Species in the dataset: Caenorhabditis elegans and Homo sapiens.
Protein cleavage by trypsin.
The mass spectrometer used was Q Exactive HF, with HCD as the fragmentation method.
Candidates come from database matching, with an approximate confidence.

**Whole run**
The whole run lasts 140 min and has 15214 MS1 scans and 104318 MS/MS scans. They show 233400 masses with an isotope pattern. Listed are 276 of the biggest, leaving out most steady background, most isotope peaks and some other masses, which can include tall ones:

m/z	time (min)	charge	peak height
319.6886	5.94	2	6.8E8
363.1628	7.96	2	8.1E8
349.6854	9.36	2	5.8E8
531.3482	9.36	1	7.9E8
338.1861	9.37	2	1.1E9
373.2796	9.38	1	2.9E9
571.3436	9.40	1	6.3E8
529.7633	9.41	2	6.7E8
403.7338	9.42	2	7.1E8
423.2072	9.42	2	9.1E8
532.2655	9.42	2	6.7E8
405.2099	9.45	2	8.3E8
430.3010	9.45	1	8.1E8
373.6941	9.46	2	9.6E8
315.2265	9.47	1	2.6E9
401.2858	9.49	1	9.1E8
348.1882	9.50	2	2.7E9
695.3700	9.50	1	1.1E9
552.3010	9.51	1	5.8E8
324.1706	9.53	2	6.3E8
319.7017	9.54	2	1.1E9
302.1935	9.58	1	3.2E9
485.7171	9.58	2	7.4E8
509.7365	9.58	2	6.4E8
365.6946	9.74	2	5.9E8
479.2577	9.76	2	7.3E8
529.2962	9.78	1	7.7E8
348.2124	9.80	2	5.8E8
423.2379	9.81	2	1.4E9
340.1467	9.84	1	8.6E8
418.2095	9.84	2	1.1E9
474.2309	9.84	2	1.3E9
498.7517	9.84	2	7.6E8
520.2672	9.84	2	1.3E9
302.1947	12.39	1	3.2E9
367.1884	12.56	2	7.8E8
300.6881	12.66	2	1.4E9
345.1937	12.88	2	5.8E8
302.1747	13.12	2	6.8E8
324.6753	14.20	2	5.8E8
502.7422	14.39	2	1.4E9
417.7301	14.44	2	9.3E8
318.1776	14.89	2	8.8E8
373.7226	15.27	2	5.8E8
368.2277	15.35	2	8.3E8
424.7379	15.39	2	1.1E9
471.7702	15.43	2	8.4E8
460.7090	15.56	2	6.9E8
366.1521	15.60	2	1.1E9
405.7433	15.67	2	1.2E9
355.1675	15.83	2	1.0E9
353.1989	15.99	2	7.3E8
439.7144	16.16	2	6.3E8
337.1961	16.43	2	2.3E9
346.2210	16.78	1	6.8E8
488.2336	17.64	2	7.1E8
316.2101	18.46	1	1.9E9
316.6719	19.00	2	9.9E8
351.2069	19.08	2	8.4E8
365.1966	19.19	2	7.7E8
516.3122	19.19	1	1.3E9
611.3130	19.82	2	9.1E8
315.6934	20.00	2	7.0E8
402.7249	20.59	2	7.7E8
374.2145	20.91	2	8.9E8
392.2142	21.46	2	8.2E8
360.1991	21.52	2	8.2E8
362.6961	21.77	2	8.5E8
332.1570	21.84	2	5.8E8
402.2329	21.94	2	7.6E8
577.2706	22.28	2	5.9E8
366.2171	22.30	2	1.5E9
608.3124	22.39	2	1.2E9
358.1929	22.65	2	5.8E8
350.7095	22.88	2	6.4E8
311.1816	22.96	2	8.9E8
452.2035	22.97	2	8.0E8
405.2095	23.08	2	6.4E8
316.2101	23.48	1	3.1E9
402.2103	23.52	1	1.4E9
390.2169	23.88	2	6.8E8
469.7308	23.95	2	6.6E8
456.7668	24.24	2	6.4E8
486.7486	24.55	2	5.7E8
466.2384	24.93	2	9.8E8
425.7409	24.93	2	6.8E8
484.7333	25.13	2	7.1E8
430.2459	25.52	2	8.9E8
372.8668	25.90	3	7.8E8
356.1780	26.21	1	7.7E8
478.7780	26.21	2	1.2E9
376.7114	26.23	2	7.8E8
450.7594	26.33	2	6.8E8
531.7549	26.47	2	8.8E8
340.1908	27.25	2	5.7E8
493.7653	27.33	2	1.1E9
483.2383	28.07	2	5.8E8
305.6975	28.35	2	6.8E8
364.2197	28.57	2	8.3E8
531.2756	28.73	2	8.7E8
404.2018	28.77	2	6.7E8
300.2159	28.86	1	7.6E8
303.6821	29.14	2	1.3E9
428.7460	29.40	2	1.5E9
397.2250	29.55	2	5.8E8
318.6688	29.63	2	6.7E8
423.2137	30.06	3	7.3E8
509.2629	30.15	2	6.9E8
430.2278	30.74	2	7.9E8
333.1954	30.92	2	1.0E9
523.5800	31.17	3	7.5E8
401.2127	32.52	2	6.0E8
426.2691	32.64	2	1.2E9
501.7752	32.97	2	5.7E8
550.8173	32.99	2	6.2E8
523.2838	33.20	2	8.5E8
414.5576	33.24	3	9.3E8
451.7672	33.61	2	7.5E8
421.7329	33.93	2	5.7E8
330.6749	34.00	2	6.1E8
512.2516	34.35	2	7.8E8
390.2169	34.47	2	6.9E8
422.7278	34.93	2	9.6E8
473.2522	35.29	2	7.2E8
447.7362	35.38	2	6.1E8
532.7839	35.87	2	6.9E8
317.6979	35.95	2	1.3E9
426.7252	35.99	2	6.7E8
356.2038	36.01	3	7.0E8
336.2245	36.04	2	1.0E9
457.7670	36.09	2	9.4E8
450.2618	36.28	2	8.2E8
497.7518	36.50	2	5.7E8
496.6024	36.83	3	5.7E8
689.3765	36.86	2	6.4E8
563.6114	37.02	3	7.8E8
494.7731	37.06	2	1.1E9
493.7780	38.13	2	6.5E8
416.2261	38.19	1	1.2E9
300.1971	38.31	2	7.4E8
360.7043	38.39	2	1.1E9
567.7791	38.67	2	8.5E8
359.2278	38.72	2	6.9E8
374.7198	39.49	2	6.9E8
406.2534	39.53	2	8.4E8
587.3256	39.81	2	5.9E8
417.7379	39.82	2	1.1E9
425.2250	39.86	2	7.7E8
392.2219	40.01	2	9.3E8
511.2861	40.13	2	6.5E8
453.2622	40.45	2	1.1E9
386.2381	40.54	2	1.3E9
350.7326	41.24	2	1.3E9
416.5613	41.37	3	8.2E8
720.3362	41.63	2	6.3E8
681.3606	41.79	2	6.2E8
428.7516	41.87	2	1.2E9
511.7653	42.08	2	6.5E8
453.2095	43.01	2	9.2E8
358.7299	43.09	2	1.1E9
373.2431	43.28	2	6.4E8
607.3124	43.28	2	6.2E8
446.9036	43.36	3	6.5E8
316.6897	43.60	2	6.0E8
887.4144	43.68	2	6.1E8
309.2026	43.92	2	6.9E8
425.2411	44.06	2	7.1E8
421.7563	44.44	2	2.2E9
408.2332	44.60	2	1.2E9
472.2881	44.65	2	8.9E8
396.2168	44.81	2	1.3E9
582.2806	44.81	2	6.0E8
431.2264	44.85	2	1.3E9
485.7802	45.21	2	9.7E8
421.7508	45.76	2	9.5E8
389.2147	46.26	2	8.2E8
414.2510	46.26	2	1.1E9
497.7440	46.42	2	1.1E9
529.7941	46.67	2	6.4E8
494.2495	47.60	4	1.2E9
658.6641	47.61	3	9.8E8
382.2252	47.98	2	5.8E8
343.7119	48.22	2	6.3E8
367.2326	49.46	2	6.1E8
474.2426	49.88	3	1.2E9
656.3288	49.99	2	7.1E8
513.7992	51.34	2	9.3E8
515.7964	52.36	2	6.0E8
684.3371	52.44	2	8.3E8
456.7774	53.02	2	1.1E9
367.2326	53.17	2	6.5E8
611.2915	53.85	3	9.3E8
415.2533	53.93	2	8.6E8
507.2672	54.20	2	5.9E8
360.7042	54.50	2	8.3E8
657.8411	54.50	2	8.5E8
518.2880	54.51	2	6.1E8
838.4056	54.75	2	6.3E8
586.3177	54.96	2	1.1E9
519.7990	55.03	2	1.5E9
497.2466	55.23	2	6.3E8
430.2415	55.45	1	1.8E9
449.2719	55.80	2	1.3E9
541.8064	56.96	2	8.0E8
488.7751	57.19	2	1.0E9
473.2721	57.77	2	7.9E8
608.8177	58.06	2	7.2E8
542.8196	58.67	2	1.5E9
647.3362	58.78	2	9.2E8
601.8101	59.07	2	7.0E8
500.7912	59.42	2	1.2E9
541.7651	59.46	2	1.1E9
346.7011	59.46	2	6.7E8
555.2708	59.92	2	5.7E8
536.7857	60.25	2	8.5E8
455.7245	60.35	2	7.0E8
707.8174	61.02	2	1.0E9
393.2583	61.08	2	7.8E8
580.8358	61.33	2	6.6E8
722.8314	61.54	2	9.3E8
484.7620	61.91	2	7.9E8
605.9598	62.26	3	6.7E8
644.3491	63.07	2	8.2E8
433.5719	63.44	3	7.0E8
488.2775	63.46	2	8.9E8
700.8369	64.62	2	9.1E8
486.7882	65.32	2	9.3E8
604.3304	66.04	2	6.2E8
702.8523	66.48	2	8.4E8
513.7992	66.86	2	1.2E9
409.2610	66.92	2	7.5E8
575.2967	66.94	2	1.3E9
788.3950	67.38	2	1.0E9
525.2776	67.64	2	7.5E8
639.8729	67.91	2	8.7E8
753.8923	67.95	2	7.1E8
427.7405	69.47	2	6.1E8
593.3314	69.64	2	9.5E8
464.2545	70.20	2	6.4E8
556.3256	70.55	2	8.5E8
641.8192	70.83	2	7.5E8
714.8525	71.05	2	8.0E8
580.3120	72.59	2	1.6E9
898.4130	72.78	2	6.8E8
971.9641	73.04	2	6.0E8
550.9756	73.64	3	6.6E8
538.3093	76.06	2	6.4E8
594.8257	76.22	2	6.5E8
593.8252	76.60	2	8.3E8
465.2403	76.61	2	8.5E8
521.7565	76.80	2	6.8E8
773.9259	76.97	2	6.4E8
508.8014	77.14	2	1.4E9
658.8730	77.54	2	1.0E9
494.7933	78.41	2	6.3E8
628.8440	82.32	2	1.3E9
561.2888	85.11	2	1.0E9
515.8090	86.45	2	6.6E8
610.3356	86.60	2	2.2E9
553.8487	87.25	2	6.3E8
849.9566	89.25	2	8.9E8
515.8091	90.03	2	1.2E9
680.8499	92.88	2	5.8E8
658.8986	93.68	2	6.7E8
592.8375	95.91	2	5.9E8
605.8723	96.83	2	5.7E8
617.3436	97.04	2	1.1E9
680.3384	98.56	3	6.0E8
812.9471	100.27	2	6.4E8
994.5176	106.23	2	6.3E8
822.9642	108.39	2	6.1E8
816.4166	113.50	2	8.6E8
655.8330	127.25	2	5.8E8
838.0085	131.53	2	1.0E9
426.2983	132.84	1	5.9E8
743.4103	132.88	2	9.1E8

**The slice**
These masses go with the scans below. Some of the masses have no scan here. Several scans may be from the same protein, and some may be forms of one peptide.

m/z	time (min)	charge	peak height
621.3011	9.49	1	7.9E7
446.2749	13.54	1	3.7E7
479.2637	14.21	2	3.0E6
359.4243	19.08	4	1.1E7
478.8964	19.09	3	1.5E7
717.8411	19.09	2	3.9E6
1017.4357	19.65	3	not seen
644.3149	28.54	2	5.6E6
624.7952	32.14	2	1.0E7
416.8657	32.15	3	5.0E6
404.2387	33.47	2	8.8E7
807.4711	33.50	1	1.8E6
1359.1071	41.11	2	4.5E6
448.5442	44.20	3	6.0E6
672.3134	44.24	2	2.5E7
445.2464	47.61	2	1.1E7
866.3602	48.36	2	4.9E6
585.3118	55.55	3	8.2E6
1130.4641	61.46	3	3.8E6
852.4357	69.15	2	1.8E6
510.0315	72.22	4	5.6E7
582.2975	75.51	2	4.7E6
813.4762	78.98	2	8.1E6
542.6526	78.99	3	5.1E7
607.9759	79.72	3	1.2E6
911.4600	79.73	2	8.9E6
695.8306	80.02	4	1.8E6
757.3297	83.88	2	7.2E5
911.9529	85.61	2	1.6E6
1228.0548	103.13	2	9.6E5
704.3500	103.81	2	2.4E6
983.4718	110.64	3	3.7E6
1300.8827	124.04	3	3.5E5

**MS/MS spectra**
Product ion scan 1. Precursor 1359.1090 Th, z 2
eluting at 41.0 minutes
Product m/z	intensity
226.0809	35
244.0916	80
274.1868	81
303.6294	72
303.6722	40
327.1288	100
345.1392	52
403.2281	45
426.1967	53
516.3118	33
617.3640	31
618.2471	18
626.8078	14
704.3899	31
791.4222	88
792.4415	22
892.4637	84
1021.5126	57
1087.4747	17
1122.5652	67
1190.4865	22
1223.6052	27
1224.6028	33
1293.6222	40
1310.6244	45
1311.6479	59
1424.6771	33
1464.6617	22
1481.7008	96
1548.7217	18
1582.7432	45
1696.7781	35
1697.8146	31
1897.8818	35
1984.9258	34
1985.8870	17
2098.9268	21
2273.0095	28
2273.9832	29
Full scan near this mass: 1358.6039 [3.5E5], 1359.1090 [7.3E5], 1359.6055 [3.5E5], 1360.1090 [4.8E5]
Candidates: {"NETVSSNSSNNTGNSTTETSSTLEVR at M+1": 0.95}
Fragment ions:
- y2+, 274.19
- y3+, 403.23
- y4+, 516.31
- y5+, 617.36
- y6+, 704.39
- y7+, 791.42
- y8+, 892.46
- y9+, 1021.51
- y10+, 1122.57
- y11+, 1223.61
- y12+, 1310.62
- y13+, 1424.68
- y14+, 1481.70
- y15+, 1582.74
- y16+, 1696.78
- y18+, 1897.88
- y19+, 1984.93
- y20+, 2098.93
- y22+, 2273.01
- b2+, 244.09
- b3+, 345.14
- y12-NH3+, 1293.62
- y14-NH3+, 1464.66
- b2-H2O+, 226.08
- b3-H2O+, 327.13
- b4-H2O+, 426.20
- y11+ M+1, 1224.60

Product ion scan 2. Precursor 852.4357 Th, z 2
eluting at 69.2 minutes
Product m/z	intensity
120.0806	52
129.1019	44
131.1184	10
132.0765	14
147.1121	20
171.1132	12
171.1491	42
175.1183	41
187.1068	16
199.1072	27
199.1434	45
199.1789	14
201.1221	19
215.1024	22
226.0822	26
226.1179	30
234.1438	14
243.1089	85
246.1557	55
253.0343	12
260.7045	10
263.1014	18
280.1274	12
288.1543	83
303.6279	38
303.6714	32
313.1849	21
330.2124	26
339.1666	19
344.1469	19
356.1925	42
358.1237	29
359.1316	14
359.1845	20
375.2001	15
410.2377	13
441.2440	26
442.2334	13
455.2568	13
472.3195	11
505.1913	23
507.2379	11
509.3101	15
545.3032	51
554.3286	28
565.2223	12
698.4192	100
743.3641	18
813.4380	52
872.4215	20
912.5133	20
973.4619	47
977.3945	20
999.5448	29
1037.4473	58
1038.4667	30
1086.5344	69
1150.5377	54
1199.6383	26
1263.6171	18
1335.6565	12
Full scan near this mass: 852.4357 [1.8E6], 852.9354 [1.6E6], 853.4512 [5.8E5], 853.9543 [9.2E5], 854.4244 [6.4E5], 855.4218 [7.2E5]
Candidates: {"VVNQLLTEM[Oxidation]DGLEAR": 0.99}
Fragment ions:
- y1+, 175.12
- y2+, 246.16
- y3+, 375.20
- y5+, 545.30
- y9+, 1037.45
- y10+, 1150.54
- y11+, 1263.62
- b2+, 199.14
- b3+, 313.18
- b4+, 441.24
- b5+, 554.33
- y7-CH4SO+, 743.36
- y10-CH4SO+, 1086.53
- a2+, 171.15
- int. NQL, 356.19
- int. VNQL, 455.26

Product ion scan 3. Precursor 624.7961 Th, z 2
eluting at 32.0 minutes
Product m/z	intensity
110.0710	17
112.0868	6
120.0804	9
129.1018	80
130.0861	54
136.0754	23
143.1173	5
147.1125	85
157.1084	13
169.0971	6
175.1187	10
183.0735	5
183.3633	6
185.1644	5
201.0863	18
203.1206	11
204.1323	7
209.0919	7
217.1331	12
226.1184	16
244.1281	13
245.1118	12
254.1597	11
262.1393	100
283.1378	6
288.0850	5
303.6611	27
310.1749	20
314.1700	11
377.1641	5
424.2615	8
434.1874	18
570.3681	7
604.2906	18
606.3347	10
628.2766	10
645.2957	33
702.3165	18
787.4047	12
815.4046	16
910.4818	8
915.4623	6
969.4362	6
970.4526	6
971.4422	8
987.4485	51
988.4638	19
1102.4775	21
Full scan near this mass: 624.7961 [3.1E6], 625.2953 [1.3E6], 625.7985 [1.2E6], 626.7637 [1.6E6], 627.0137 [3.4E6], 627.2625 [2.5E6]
Candidates: {"RPFEDGLGDDK": 0.99}
Fragment ions:
- y1+, 147.11
- y2+, 262.14
- y3+, 377.16
- y4+, 434.19
- y6+, 604.29
- b2+, 254.16
- b5+, 645.30
- b6+, 702.32
- b7+, 815.40
- b9+, 987.45
- b10+, 1102.48
- y1-H2O+, 129.10
- y1-NH3+, 130.09
- y2-H2O+, 244.13
- y2-NH3+, 245.11
- b5-NH3+, 628.28
- b9-H2O+, 969.44
- a7+, 787.40
- R-NH3 immonium, 112.09
- F immonium, 120.08

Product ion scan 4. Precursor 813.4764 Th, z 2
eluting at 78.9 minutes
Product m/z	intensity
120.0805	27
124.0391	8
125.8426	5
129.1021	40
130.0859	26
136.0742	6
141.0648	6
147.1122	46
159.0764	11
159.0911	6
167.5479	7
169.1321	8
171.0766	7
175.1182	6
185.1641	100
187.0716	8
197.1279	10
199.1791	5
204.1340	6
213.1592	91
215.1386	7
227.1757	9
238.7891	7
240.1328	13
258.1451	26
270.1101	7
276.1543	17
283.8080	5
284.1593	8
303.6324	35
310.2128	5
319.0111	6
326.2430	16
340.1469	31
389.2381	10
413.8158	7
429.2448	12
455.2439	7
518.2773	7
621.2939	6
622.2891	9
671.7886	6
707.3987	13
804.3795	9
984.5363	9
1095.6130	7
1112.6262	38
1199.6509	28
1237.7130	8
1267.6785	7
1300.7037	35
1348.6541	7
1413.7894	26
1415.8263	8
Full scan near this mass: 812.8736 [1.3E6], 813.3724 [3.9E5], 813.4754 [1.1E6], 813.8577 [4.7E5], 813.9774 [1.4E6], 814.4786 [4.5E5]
Candidates: {"VILTSPLIRDELEK": 0.99}
Fragment ions:
- y1+, 147.11
- y2+, 276.15
- y3+, 389.24
- y4+, 518.28
- y9+, 1112.63
- y10+, 1199.65
- y11+, 1300.70
- y12+, 1413.79
- y12++, 707.40
- b2+, 213.16
- b3+, 326.24
- b11+, 1237.71
- y1-H2O+, 129.10
- y1-NH3+, 130.09
- y2-H2O+, 258.15
- a2+, 185.16
- int. LT-H2O, 197.13
- int. IL-CO, 199.18
- int. LT, 215.14
- int. IL, 227.18

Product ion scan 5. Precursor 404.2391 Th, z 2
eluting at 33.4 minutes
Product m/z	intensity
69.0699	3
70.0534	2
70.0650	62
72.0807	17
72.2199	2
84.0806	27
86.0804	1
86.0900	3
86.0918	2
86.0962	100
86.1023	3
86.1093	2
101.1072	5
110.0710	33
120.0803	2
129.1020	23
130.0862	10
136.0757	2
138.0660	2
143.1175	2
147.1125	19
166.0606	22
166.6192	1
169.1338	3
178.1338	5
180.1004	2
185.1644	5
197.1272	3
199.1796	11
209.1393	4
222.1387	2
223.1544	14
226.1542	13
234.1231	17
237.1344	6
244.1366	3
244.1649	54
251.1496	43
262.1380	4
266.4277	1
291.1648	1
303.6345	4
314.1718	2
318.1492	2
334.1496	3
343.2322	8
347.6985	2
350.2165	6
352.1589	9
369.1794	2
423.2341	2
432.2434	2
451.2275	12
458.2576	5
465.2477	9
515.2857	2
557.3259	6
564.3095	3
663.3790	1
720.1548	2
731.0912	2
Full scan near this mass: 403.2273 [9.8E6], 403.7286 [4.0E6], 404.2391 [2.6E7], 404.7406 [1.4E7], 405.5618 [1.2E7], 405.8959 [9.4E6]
Candidates: {"HIVVDPK": 0.90}
Fragment ions:
- y1+, 147.11
- y2+, 244.16
- y4+, 458.26
- y5+, 557.33
- b2+, 251.15
- b3+, 350.22
- b5+, 564.31
- y1-H2O+, 129.10
- y1-NH3+, 130.09
- y2-H2O+, 226.15
- a2+, 223.15
- int. VVD, 314.17
- P immonium, 70.07
- V immonium, 72.08
- K-NH3 immonium, 84.08
- L/I immonium, 86.10
- K immonium, 101.11
- H immonium, 110.07

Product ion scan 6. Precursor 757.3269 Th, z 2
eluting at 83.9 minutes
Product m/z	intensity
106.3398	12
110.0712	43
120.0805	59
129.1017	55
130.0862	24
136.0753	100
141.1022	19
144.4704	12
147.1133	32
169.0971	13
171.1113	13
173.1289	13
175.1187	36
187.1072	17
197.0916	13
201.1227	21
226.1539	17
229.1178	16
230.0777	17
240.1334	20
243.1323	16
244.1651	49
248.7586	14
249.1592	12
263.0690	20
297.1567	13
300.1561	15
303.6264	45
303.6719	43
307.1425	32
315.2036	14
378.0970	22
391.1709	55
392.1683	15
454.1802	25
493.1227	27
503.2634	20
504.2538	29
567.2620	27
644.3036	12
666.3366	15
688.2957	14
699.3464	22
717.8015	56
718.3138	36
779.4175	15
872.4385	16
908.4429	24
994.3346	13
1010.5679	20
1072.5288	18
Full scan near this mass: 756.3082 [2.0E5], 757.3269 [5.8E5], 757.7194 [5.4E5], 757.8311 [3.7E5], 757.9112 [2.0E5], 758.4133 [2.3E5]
Candidates: {"DDM[Oxidation]DLELVLM[Oxidation]C[Carbamidomethyl]K": 0.90}
Fragment ions:
- y1+, 147.11
- y2+, 307.14
- y3+, 454.18
- y4+, 567.26
- y5+, 666.34
- y6+, 779.42
- y7+, 908.44
- b3+, 378.10
- b4+, 493.12
- y1-H2O+, 129.10
- y1-NH3+, 130.09
- y4-CH4SO+, 503.26

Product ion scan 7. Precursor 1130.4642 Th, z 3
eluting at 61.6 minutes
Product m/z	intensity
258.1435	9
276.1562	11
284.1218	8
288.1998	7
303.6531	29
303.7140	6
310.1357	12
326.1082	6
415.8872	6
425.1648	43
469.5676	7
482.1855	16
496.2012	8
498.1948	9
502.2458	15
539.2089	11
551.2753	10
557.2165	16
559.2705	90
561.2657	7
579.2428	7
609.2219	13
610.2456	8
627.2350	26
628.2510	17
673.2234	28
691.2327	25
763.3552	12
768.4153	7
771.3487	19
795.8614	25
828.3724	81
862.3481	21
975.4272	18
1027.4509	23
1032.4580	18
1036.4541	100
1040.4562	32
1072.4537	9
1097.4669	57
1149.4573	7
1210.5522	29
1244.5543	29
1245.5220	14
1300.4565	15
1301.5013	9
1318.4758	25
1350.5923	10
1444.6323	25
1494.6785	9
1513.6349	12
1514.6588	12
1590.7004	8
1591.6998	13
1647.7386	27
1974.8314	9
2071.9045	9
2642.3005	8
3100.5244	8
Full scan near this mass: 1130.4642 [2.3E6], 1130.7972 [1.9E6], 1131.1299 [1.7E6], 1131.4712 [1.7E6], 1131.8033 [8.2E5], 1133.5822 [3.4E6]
Candidates: {"GGGGDM[Oxidation]AEPSEAGDAPPDDGPPGELGPDGPDGPEEK": 0.90}
Fragment ions:
- y2+, 276.16
- y4+, 502.25
- y5+, 559.27
- y7+, 771.35
- y8+, 828.37
- y10+, 1040.46
- y11+, 1097.47
- y12+, 1210.55
- y16+, 1590.70
- y16++, 795.86
- y17+, 1647.74
- y20+, 1974.83
- y21+, 2071.90
- y21++, 1036.45
- b8+, 691.23
- b15+, 1318.48
- y2-H2O+, 258.14
- y21-H2O++, 1027.45
- b5-H2O+, 326.11
- b7-CH4SO+, 498.19
- b8-CH4SO+, 627.24
- b8-H2O+, 673.22
- b15-H2O+, 1300.46
- int. DAP, 284.12
- int. PPD, 310.14
- int. PPDD, 425.16
- int. PPDDG, 482.19
- int. PDGPE, 496.20
- int. PDGPDG, 539.21
- int. PSEAGD, 557.22
- y16+ M+1, 1591.70

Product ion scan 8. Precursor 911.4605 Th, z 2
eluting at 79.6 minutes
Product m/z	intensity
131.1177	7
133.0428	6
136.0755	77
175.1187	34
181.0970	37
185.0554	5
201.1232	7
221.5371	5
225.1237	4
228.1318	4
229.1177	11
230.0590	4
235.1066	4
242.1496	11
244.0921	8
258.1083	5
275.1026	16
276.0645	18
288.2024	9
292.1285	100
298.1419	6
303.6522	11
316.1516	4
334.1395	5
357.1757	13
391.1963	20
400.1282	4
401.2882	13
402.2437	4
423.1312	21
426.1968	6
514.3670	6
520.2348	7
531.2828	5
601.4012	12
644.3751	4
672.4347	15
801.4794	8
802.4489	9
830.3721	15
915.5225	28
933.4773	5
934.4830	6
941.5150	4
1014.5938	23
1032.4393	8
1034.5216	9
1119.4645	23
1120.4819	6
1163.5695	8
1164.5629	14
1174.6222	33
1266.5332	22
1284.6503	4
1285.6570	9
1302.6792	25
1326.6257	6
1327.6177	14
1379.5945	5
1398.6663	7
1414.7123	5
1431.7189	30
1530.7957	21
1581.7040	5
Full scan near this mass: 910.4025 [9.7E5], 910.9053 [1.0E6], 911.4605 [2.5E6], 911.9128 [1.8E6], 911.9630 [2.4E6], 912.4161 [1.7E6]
Candidates: {"YQVEQC[Carbamidomethyl]VNEASIIIR": 0.99}
Fragment ions:
- y1+, 175.12
- y2+, 288.20
- y3+, 401.29
- y4+, 514.37
- y5+, 601.40
- y6+, 672.43
- y7+, 801.48
- y8+, 915.52
- y9+, 1014.59
- y10+, 1174.62
- y11+, 1302.68
- y12+, 1431.72
- y13+, 1530.80
- b2+, 292.13
- b3+, 391.20
- b4+, 520.23
- y11-NH3+, 1285.66
- b2-NH3+, 275.10
- int. SI, 201.12
- int. QV, 228.13
- int. VE, 229.12
- int. NE, 244.09
- int. EQ, 258.11
- C(cam) immonium, 133.04
- Y immonium, 136.08
Probably mixed in: LQDSLFSSDSGFSNYR (2+), giving b2+ 242.15, b3+ 357.18, y7+ 830.37, y9+ 1032.44, y10+ 1119.46, y11+ 1266.53

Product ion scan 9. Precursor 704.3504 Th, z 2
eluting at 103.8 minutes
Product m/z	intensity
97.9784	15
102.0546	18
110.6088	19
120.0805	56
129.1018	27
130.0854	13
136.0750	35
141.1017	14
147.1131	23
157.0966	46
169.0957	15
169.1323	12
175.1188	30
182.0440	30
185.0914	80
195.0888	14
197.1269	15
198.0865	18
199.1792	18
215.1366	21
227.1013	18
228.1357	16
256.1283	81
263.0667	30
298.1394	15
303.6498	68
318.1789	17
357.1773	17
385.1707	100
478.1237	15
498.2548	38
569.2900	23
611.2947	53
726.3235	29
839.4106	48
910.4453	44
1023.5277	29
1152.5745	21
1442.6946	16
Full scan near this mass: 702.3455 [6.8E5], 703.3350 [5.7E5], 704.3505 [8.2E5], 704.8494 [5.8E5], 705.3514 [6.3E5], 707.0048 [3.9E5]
Candidates: {"SAPEIVFWTDSR": 0.80}
Fragment ions:
- y1+, 175.12
- y7+, 910.45
- y8+, 1023.53
- y9+, 1152.57
- b3+, 256.13
- b4+, 385.17
- b5+, 498.25
- a3+, 228.14
- a4+, 357.18
- int. APE, 298.14
- E immonium, 102.05
- F immonium, 120.08

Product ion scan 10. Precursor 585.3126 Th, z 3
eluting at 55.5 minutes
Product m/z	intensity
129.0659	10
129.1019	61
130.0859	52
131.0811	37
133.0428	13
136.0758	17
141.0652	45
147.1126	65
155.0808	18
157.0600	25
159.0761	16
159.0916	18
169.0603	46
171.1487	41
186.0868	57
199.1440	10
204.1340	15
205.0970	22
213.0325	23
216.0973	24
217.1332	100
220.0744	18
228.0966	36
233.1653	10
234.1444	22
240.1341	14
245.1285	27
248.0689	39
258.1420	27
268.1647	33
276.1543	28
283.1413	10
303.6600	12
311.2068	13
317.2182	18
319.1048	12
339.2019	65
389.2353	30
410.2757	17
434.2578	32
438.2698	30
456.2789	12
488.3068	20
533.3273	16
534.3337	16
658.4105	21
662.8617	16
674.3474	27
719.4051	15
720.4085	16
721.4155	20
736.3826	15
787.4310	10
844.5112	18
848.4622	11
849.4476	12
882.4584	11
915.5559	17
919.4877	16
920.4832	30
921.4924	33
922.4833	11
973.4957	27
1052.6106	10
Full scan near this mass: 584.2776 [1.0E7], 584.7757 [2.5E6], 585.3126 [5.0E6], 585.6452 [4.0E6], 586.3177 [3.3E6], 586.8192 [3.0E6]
Candidates: {"ANPFGGASHAK[Carboxymethyl]GIVLEK": 0.75}
Fragment ions:
- y1+, 147.11
- y2+, 276.15
- y3+, 389.24
- y4+, 488.31
- y6+, 658.41
- y7+, 844.51
- y8+, 915.56
- y9+, 1052.61
- y13++, 662.86
- b2+, 186.09
- b3+, 283.14
- y1-H2O+, 129.10
- y1-NH3+, 130.09
- y2-H2O+, 258.14
- b2-NH3+, 169.06
- b14-H2O++, 674.35
- int. GAS, 216.10
- int. K[Carboxymethyl]GIV, 456.28

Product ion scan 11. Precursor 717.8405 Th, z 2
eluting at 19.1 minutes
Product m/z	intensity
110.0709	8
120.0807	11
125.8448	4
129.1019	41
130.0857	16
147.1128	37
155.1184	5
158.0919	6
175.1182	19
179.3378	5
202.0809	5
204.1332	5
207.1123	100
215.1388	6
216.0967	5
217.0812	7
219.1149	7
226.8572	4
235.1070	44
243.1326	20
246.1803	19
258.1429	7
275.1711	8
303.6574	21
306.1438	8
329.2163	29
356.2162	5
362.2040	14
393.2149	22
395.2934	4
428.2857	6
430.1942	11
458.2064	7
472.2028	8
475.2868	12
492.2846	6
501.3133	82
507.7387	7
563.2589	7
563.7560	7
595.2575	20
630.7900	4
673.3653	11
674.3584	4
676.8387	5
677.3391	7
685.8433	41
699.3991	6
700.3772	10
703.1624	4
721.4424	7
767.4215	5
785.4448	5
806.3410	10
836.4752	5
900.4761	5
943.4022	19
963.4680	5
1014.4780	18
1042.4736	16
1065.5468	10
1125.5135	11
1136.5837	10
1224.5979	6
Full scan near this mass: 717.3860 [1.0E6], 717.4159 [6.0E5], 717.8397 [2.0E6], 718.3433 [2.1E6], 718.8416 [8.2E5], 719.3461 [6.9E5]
Candidates: {"SFANDDRHVM[Oxidation]VK": 0.99}
Fragment ions:
- y1+, 147.11
- y2+, 246.18
- y3+, 393.21
- y4+, 492.28
- y6+, 785.44
- y7+, 900.48
- b2+, 235.11
- b3+, 306.14
- b7+, 806.34
- b8+, 943.40
- b8++, 472.20
- b9+, 1042.47
- b10++, 595.26
- y1-H2O+, 129.10
- y1-NH3+, 130.09
- y3-CH4SO+, 329.22
- y4-CH4SO+, 428.29
- y6-CH4SO+, 721.44
- y7-CH4SO+, 836.48
- y9-CH4SO+, 1065.55
- y10-CH4SO+, 1136.58
- b10-CH4SO+, 1125.51
- a2+, 207.11
- a9+, 1014.48
- precursor-CH4SO++, 685.84
- H immonium, 110.07
- F immonium, 120.08

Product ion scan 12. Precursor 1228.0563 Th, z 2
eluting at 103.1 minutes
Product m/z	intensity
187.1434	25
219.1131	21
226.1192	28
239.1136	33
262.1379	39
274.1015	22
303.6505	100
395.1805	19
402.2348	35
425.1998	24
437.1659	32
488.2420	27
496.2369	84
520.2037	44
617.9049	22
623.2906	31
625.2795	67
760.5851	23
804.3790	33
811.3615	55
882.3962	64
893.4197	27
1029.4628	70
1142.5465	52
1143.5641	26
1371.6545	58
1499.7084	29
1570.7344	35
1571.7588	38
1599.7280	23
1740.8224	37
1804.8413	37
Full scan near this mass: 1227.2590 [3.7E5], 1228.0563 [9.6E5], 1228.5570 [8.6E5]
Candidates: {"YTGDTISM[Oxidation]AQTQLFAWEAYDK": 0.99}
Fragment ions:
- y2+, 262.14
- y3+, 425.20
- y4+, 496.24
- y5+, 625.28
- y6+, 811.36
- y7+, 882.40
- y8+, 1029.46
- y9+, 1142.55
- y11+, 1371.65
- y12+, 1499.71
- y13+, 1570.73
- b4+, 437.17
- y15-CH4SO+, 1740.82
- b5-H2O+, 520.20
- int. FA, 219.11
- int. TGD, 274.10

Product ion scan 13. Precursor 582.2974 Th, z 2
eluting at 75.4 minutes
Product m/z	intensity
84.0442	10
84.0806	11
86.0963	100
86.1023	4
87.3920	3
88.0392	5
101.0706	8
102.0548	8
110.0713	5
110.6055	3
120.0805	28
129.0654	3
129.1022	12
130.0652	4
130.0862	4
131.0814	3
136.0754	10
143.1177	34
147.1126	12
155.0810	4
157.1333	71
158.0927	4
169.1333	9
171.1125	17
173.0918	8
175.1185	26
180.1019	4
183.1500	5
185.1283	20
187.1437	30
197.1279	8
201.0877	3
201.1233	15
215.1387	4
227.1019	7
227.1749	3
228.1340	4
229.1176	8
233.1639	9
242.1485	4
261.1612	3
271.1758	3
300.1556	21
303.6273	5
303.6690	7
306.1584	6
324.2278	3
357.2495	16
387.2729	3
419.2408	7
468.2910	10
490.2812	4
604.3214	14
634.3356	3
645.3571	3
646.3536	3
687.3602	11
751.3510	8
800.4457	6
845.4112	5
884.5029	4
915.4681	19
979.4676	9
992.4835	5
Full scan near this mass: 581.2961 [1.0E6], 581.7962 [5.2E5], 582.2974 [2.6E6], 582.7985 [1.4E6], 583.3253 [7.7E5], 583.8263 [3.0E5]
Candidates: {"AIDLM[Oxidation]NALMR": 0.99}
Fragment ions:
- y1+, 175.12
- y2+, 306.16
- y3+, 419.24
- y4+, 490.28
- y5+, 604.32
- y6+, 751.35
- y8+, 979.47
- b2+, 185.13
- b3+, 300.16
- y1-NH3+, 158.09
- y6-CH4SO+, 687.36
- y7-CH4SO+, 800.45
- y8-CH4SO+, 915.47
- a2+, 157.13
- int. ID-CO, 201.12
- int. ID, 229.12
- L/I immonium, 86.10
- D immonium, 88.04

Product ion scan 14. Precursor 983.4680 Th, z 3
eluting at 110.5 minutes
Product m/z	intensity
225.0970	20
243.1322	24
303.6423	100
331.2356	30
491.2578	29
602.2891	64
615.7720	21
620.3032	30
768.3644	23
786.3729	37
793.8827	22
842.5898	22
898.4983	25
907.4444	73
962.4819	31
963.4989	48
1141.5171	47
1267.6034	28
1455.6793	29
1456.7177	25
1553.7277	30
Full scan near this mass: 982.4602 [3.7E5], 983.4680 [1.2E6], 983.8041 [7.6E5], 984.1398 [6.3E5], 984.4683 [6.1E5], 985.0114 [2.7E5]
Candidates: {"HSTIYPSPEELEAVQNM[Oxidation]VSTVEC[Carbamidomethyl]ALK": 0.90}
Fragment ions:
- y3+, 331.24
- y4+, 491.26
- y5+, 620.30
- y8+, 907.44
- y11+, 1267.60
- b2+, 225.10
- b5+, 602.29
- b7+, 786.37
- b10+, 1141.52
- b14+, 1553.73
- b7-H2O+, 768.36
- int. EL, 243.13

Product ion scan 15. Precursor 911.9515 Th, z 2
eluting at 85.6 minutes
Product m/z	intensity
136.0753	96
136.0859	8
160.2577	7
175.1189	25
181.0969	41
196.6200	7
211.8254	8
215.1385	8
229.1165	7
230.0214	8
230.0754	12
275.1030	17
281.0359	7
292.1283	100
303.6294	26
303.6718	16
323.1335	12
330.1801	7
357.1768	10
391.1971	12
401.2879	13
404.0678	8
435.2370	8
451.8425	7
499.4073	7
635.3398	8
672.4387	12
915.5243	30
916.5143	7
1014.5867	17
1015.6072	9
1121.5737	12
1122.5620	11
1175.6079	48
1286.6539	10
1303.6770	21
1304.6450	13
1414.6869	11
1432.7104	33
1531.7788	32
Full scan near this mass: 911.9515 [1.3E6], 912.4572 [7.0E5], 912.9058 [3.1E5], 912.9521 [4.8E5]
Compared with scan 8, the neutral mass is about 0.98 Da heavier. The peaks in common include scan 8's b2+, b3+, y1+, y3+ and y6+. Moved by the same mass: that scan's y8+ to 916.51, y10+ to 1175.61, y11+ to 1303.68, y12+ to 1432.71, y13+ to 1531.78.
Candidates: {"YQVEQC[Carbamidomethyl]VN[Deamidated]EASIIIR": 0.70, "YQVEQ[Deamidated]C[Carbamidomethyl]VNEASIIIR": 0.15}
Localization is not certain.
Fragment ions (top candidate):
- y1+, 175.12
- y3+, 401.29
- y6+, 672.44
- y8+, 916.51
- y10+, 1175.61
- y11+, 1303.68
- y12+, 1432.71
- y13+, 1531.78
- b2+, 292.13
- b3+, 391.20
- y11-NH3+, 1286.65
- y12-H2O+, 1414.69
- b2-NH3+, 275.10
- int. VE, 229.12
- int. QVE, 357.18
- Y immonium, 136.08

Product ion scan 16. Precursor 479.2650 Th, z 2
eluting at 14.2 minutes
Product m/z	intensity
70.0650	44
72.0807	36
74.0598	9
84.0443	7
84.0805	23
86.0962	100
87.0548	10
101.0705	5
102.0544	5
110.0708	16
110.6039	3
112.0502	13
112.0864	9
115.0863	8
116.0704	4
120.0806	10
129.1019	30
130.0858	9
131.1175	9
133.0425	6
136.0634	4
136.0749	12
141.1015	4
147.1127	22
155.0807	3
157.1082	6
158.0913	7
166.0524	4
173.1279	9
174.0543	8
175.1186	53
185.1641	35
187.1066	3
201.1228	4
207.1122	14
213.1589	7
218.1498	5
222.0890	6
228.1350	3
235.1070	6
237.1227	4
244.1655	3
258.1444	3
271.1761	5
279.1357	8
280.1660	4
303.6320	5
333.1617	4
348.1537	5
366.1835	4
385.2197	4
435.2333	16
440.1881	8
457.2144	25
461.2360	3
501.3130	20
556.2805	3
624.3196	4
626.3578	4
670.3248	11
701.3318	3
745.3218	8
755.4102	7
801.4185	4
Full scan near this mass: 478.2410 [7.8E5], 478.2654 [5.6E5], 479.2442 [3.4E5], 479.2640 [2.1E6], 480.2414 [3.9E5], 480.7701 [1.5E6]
Candidates: {"RGGADVNIR": 0.99}
Fragment ions:
- y1+, 175.12
- y4+, 501.31
- y8+, 801.42
- b5+, 457.21
- b6+, 556.28
- b7+, 670.32
- y1-H2O+, 157.11
- y1-NH3+, 158.09
- y2-NH3+, 271.18
- y3-NH3+, 385.22
- b5-NH3+, 440.19
- V immonium, 72.08
- L/I immonium, 86.10
- N immonium, 87.05
- R-NH3 immonium, 112.09

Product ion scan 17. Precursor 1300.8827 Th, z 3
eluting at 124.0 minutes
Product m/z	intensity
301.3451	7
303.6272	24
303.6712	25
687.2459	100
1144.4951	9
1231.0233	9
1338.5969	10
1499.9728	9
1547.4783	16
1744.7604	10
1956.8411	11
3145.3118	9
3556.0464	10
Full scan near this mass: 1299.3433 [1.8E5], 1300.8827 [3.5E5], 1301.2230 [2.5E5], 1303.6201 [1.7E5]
Candidates: {"FWHDSEEVLGHFPYPDPSQ[Deamidated]WTDEELGIPPDDED at M+1": 0.30, "FWHDSEEVLGHFPYPDPSQWTDEELGIPPDDED at M+2": 0.25}
Deamidation and a 13C precursor both add about 1 Da.
Fragment ions (top candidate):
- y6+, 687.25
- b14+, 1744.76
- b16+, 1956.84

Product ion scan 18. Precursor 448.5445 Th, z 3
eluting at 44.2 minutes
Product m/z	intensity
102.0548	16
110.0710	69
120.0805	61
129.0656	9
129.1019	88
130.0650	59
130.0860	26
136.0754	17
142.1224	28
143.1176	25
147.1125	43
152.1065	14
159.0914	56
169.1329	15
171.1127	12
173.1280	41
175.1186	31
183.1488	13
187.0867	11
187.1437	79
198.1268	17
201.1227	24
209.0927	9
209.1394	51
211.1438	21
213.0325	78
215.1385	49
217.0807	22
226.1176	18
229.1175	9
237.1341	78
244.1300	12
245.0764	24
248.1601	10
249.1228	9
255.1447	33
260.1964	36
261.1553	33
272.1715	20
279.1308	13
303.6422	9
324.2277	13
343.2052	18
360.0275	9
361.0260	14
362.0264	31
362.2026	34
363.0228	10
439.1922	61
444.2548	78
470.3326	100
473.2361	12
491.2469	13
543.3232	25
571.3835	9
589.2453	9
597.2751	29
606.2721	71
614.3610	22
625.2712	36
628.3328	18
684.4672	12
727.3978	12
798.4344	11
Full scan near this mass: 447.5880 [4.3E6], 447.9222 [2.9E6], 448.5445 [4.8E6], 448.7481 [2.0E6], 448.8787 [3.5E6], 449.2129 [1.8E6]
Candidates: {"HVSDWLDETNK": 0.99}
Fragment ions:
- y1+, 147.11
- y2+, 261.16
- y3+, 362.20
- y4+, 491.25
- y5+, 606.27
- y5++, 303.64
- b2+, 237.13
- b4+, 439.19
- b5+, 625.27
- y1-H2O+, 129.10
- y1-NH3+, 130.09
- y2-NH3+, 244.13
- y4-H2O+, 473.24
- y5-NH3+, 589.25
- a2+, 209.14
- a5+, 597.28
- E immonium, 102.05
- H immonium, 110.07
- W immonium, 159.09
Probably mixed in: KAELEGVAVTAPR (3+), giving y1+ 175.12, y2+ 272.17, y3+ 343.21, y4+ 444.25, y5+ 543.32, y6+ 614.36, b6+ 628.33, b7+ 727.40, b8+ 798.43

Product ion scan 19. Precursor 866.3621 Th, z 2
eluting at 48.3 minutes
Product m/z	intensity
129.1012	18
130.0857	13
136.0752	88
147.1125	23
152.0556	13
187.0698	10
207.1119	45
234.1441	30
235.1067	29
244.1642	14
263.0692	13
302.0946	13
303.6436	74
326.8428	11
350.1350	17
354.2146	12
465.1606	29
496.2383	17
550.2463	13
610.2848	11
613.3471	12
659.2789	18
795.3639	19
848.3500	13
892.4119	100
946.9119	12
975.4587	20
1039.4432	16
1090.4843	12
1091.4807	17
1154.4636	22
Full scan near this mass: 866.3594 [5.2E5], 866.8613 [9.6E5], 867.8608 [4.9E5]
Candidates: {"YADDIDM[Oxidation]PGQNFDSK": 0.99}
Fragment ions:
- y1+, 147.11
- y2+, 234.14
- y4+, 496.24
- y5+, 610.28
- y7+, 795.36
- y8+, 892.41
- y9+, 1039.44
- b2+, 235.11
- b3+, 350.14
- b4+, 465.16
- y1-H2O+, 129.10
- y1-NH3+, 130.09
- a2+, 207.11
- int. AD, 187.07
- int. DM[Oxidation], 263.07
- int. ADD, 302.09
- int. PGQNFD, 659.28
- Y immonium, 136.08

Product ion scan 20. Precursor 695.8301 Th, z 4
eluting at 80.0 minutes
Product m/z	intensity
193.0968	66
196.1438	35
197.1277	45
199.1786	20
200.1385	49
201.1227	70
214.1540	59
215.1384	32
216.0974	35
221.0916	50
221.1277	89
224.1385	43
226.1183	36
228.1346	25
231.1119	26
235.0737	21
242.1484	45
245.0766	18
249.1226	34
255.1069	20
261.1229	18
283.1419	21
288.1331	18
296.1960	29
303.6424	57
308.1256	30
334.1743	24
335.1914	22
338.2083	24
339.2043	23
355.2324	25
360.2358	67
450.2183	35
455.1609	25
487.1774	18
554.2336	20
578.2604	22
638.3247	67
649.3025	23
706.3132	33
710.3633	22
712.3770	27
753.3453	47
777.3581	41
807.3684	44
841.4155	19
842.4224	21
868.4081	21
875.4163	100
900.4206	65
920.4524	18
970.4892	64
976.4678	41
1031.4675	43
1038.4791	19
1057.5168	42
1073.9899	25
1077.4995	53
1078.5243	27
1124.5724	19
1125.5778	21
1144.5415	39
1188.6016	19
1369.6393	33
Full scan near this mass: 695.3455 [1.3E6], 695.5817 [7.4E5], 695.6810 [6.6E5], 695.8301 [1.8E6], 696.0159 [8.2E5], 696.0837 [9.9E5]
Candidates: {"FTGTNIAPDEHVQ[Deamidated]PQLMFDYDGKR": 0.70, "FTGTNIAPDEHVQPQ[Deamidated]LMFDYDGKR": 0.05}
Localization is not certain.
Fragment ions (top candidate):
- y3+, 360.24
- y5+, 638.32
- y6+, 753.35
- y7+, 900.42
- y8+, 1031.47
- y9+, 1144.54
- y11+, 1369.64
- y17++, 1038.48
- y18++, 1073.99
- b2+, 249.12
- b16++, 875.42
- b2-H2O+, 231.11
- b3-H2O+, 288.13
- a2+, 221.13
- int. PQL, 339.20

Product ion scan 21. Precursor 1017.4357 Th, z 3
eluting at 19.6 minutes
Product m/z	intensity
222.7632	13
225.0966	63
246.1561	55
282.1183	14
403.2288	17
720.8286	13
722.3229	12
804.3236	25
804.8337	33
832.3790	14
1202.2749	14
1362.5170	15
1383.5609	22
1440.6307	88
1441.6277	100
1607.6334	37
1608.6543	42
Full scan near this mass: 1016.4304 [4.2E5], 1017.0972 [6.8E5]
Candidates: not identified

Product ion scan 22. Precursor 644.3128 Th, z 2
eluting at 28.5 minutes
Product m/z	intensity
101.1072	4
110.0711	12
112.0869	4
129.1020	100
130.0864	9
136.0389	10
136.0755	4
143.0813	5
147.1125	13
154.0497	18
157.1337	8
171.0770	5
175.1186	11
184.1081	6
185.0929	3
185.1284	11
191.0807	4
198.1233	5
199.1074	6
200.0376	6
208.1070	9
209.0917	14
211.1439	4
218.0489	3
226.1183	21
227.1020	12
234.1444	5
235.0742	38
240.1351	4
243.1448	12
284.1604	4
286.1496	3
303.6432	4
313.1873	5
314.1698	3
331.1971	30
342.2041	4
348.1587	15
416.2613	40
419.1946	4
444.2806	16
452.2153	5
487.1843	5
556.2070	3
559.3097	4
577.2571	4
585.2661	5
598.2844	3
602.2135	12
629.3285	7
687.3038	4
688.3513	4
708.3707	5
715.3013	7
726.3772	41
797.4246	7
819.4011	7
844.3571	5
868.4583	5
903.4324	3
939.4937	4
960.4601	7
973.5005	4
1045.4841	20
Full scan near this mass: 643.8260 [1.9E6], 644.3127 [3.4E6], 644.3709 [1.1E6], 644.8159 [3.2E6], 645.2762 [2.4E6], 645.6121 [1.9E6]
Candidates: {"KNPEMEDLPSK": 0.99}
Fragment ions:
- y1+, 147.11
- y2+, 234.14
- y3+, 331.20
- y4+, 444.28
- y5+, 559.31
- y6+, 688.35
- y9+, 1045.48
- b2+, 243.14
- b7+, 844.36
- y1-H2O+, 129.10
- y1-NH3+, 130.09
- y3-H2O+, 313.19
- y3-NH3+, 314.17
- b2-NH3+, 226.12
- b4-NH3+, 452.22
- a1+, 101.11
- int. PEME, 487.18
- int. PEMED, 602.21

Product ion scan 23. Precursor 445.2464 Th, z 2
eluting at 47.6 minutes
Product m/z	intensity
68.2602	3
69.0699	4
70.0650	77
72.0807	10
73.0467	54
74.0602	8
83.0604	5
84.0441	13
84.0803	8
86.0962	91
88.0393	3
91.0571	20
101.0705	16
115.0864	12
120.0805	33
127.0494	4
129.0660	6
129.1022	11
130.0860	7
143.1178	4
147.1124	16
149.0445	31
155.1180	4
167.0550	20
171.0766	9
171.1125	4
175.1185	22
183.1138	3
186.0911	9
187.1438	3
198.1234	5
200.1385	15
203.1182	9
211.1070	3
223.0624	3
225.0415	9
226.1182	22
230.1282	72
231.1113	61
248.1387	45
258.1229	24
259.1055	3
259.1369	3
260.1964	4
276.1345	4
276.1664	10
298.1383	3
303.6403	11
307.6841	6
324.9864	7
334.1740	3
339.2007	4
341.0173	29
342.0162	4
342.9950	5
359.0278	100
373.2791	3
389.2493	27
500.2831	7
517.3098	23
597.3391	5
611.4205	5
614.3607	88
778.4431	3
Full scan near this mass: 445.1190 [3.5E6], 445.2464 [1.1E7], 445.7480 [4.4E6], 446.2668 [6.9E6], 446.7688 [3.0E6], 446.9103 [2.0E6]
Candidates: {"QFPQLTR": 0.99}
Fragment ions:
- y1+, 175.12
- y2+, 276.17
- y3+, 389.25
- y4+, 517.31
- y5+, 614.36
- y5++, 307.68
- b2+, 276.13
- y2-NH3+, 259.14
- y4-NH3+, 500.28
- y5-NH3+, 597.34
- b2-H2O+, 258.12
- b2-NH3+, 259.11
- a1+, 101.07
- a2+, 248.14
- int. PQ-CO, 198.12
- int. PQ, 226.12
- int. PQL, 339.20
- P immonium, 70.07
- T immonium, 74.06
- Q-NH3 immonium, 84.04
- L/I immonium, 86.10
- F immonium, 120.08

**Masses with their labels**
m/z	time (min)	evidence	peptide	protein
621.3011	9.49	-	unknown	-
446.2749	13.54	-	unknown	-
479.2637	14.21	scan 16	RGGADVNIR	SNRNP70
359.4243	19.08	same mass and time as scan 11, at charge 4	SFANDDRHVM[Oxidation]VK	STRBP
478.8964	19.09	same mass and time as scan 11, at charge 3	SFANDDRHVM[Oxidation]VK	STRBP
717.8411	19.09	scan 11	SFANDDRHVM[Oxidation]VK	STRBP
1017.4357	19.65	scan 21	unknown	-
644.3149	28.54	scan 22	KNPEMEDLPSK	NVL
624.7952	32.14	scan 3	RPFEDGLGDDK	STRBP
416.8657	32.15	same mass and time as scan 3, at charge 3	RPFEDGLGDDK	STRBP
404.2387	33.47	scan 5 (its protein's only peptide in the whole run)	HIVVDPK	LRP2 (rests on one peptide)
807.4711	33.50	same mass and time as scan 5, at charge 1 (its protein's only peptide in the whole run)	HIVVDPK	LRP2 (rests on one peptide)
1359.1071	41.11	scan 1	NETVSSNSSNNTGNSTTETSSTLEVR at M+1	STRBP
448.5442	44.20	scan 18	HVSDWLDETNK	STRBP
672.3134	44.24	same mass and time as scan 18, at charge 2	HVSDWLDETNK	STRBP
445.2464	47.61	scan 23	QFPQLTR	NDUFB2
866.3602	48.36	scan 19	YADDIDM[Oxidation]PGQNFDSK	SLU7
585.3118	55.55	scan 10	ANPFGGASHAK[Carboxymethyl]GIVLEK (uncertain)	RPS23, if the peptide is right
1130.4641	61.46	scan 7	GGGGDM[Oxidation]AEPSEAGDAPPDDGPPGELGPDGPDGPEEK	SNRNP70
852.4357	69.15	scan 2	VVNQLLTEM[Oxidation]DGLEAR	NVL
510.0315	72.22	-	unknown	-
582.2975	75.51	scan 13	AIDLM[Oxidation]NALMR	STRBP
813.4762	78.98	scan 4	VILTSPLIRDELEK	STRBP
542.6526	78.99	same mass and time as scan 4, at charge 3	VILTSPLIRDELEK	STRBP
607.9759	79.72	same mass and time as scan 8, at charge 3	YQVEQC[Carbamidomethyl]VNEASIIIR	STRBP
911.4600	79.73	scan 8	YQVEQC[Carbamidomethyl]VNEASIIIR	STRBP
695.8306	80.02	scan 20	FTGTNIAPDEHVQ[Deamidated]PQLMFDYDGKR (uncertain)	SLU7, if the peptide is right
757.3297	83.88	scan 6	DDM[Oxidation]DLELVLM[Oxidation]C[Carbamidomethyl]K	STRBP
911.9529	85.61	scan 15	YQVEQC[Carbamidomethyl]VN[Deamidated]EASIIIR (site uncertain)	STRBP
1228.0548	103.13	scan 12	YTGDTISM[Oxidation]AQTQLFAWEAYDK	SLU7
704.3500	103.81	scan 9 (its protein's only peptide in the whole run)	SAPEIVFWTDSR (uncertain)	zig-4, if the peptide is right (rests on one peptide)
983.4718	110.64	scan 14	HSTIYPSPEELEAVQNM[Oxidation]VSTVEC[Carbamidomethyl]ALK	STRBP
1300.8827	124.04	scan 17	FWHDSEEVLGHFPYPDPSQ[Deamidated]WTDEELGIPPDDED at M+1 (only a guess)	NDUFB2, if the peptide is right

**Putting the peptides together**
- Scans 1, 3, 4, 6, 8, 11, 13, 14, 15 and 18: 9 peptides of Spermatid perinuclear RNA-binding protein (STRBP, Q96SI9, Homo sapiens). These scans cover residues 6-54, 99-110, 137-151, 162-175, 357-367, 385-394 and 476-501 of its 672 residues.
- Scans 2 and 22: 2 peptides of Nuclear valosin-containing protein-like (NVL, O15381, Homo sapiens). These scans cover residues 499-509 and 701-715 of its 856 residues.
- Scans 7 and 16: 2 peptides of U1 small nuclear ribonucleoprotein 70 kDa (SNRNP70, P08621, Homo sapiens). These scans cover residues 201-209 and 311-346 of its 437 residues.
- Scans 12 and 19: 2 peptides of Pre-mRNA-splicing factor SLU7 (SLU7, O95391, Homo sapiens). These scans cover residues 243-257 and 317-337 of its 586 residues. Scan 20 may belong here too.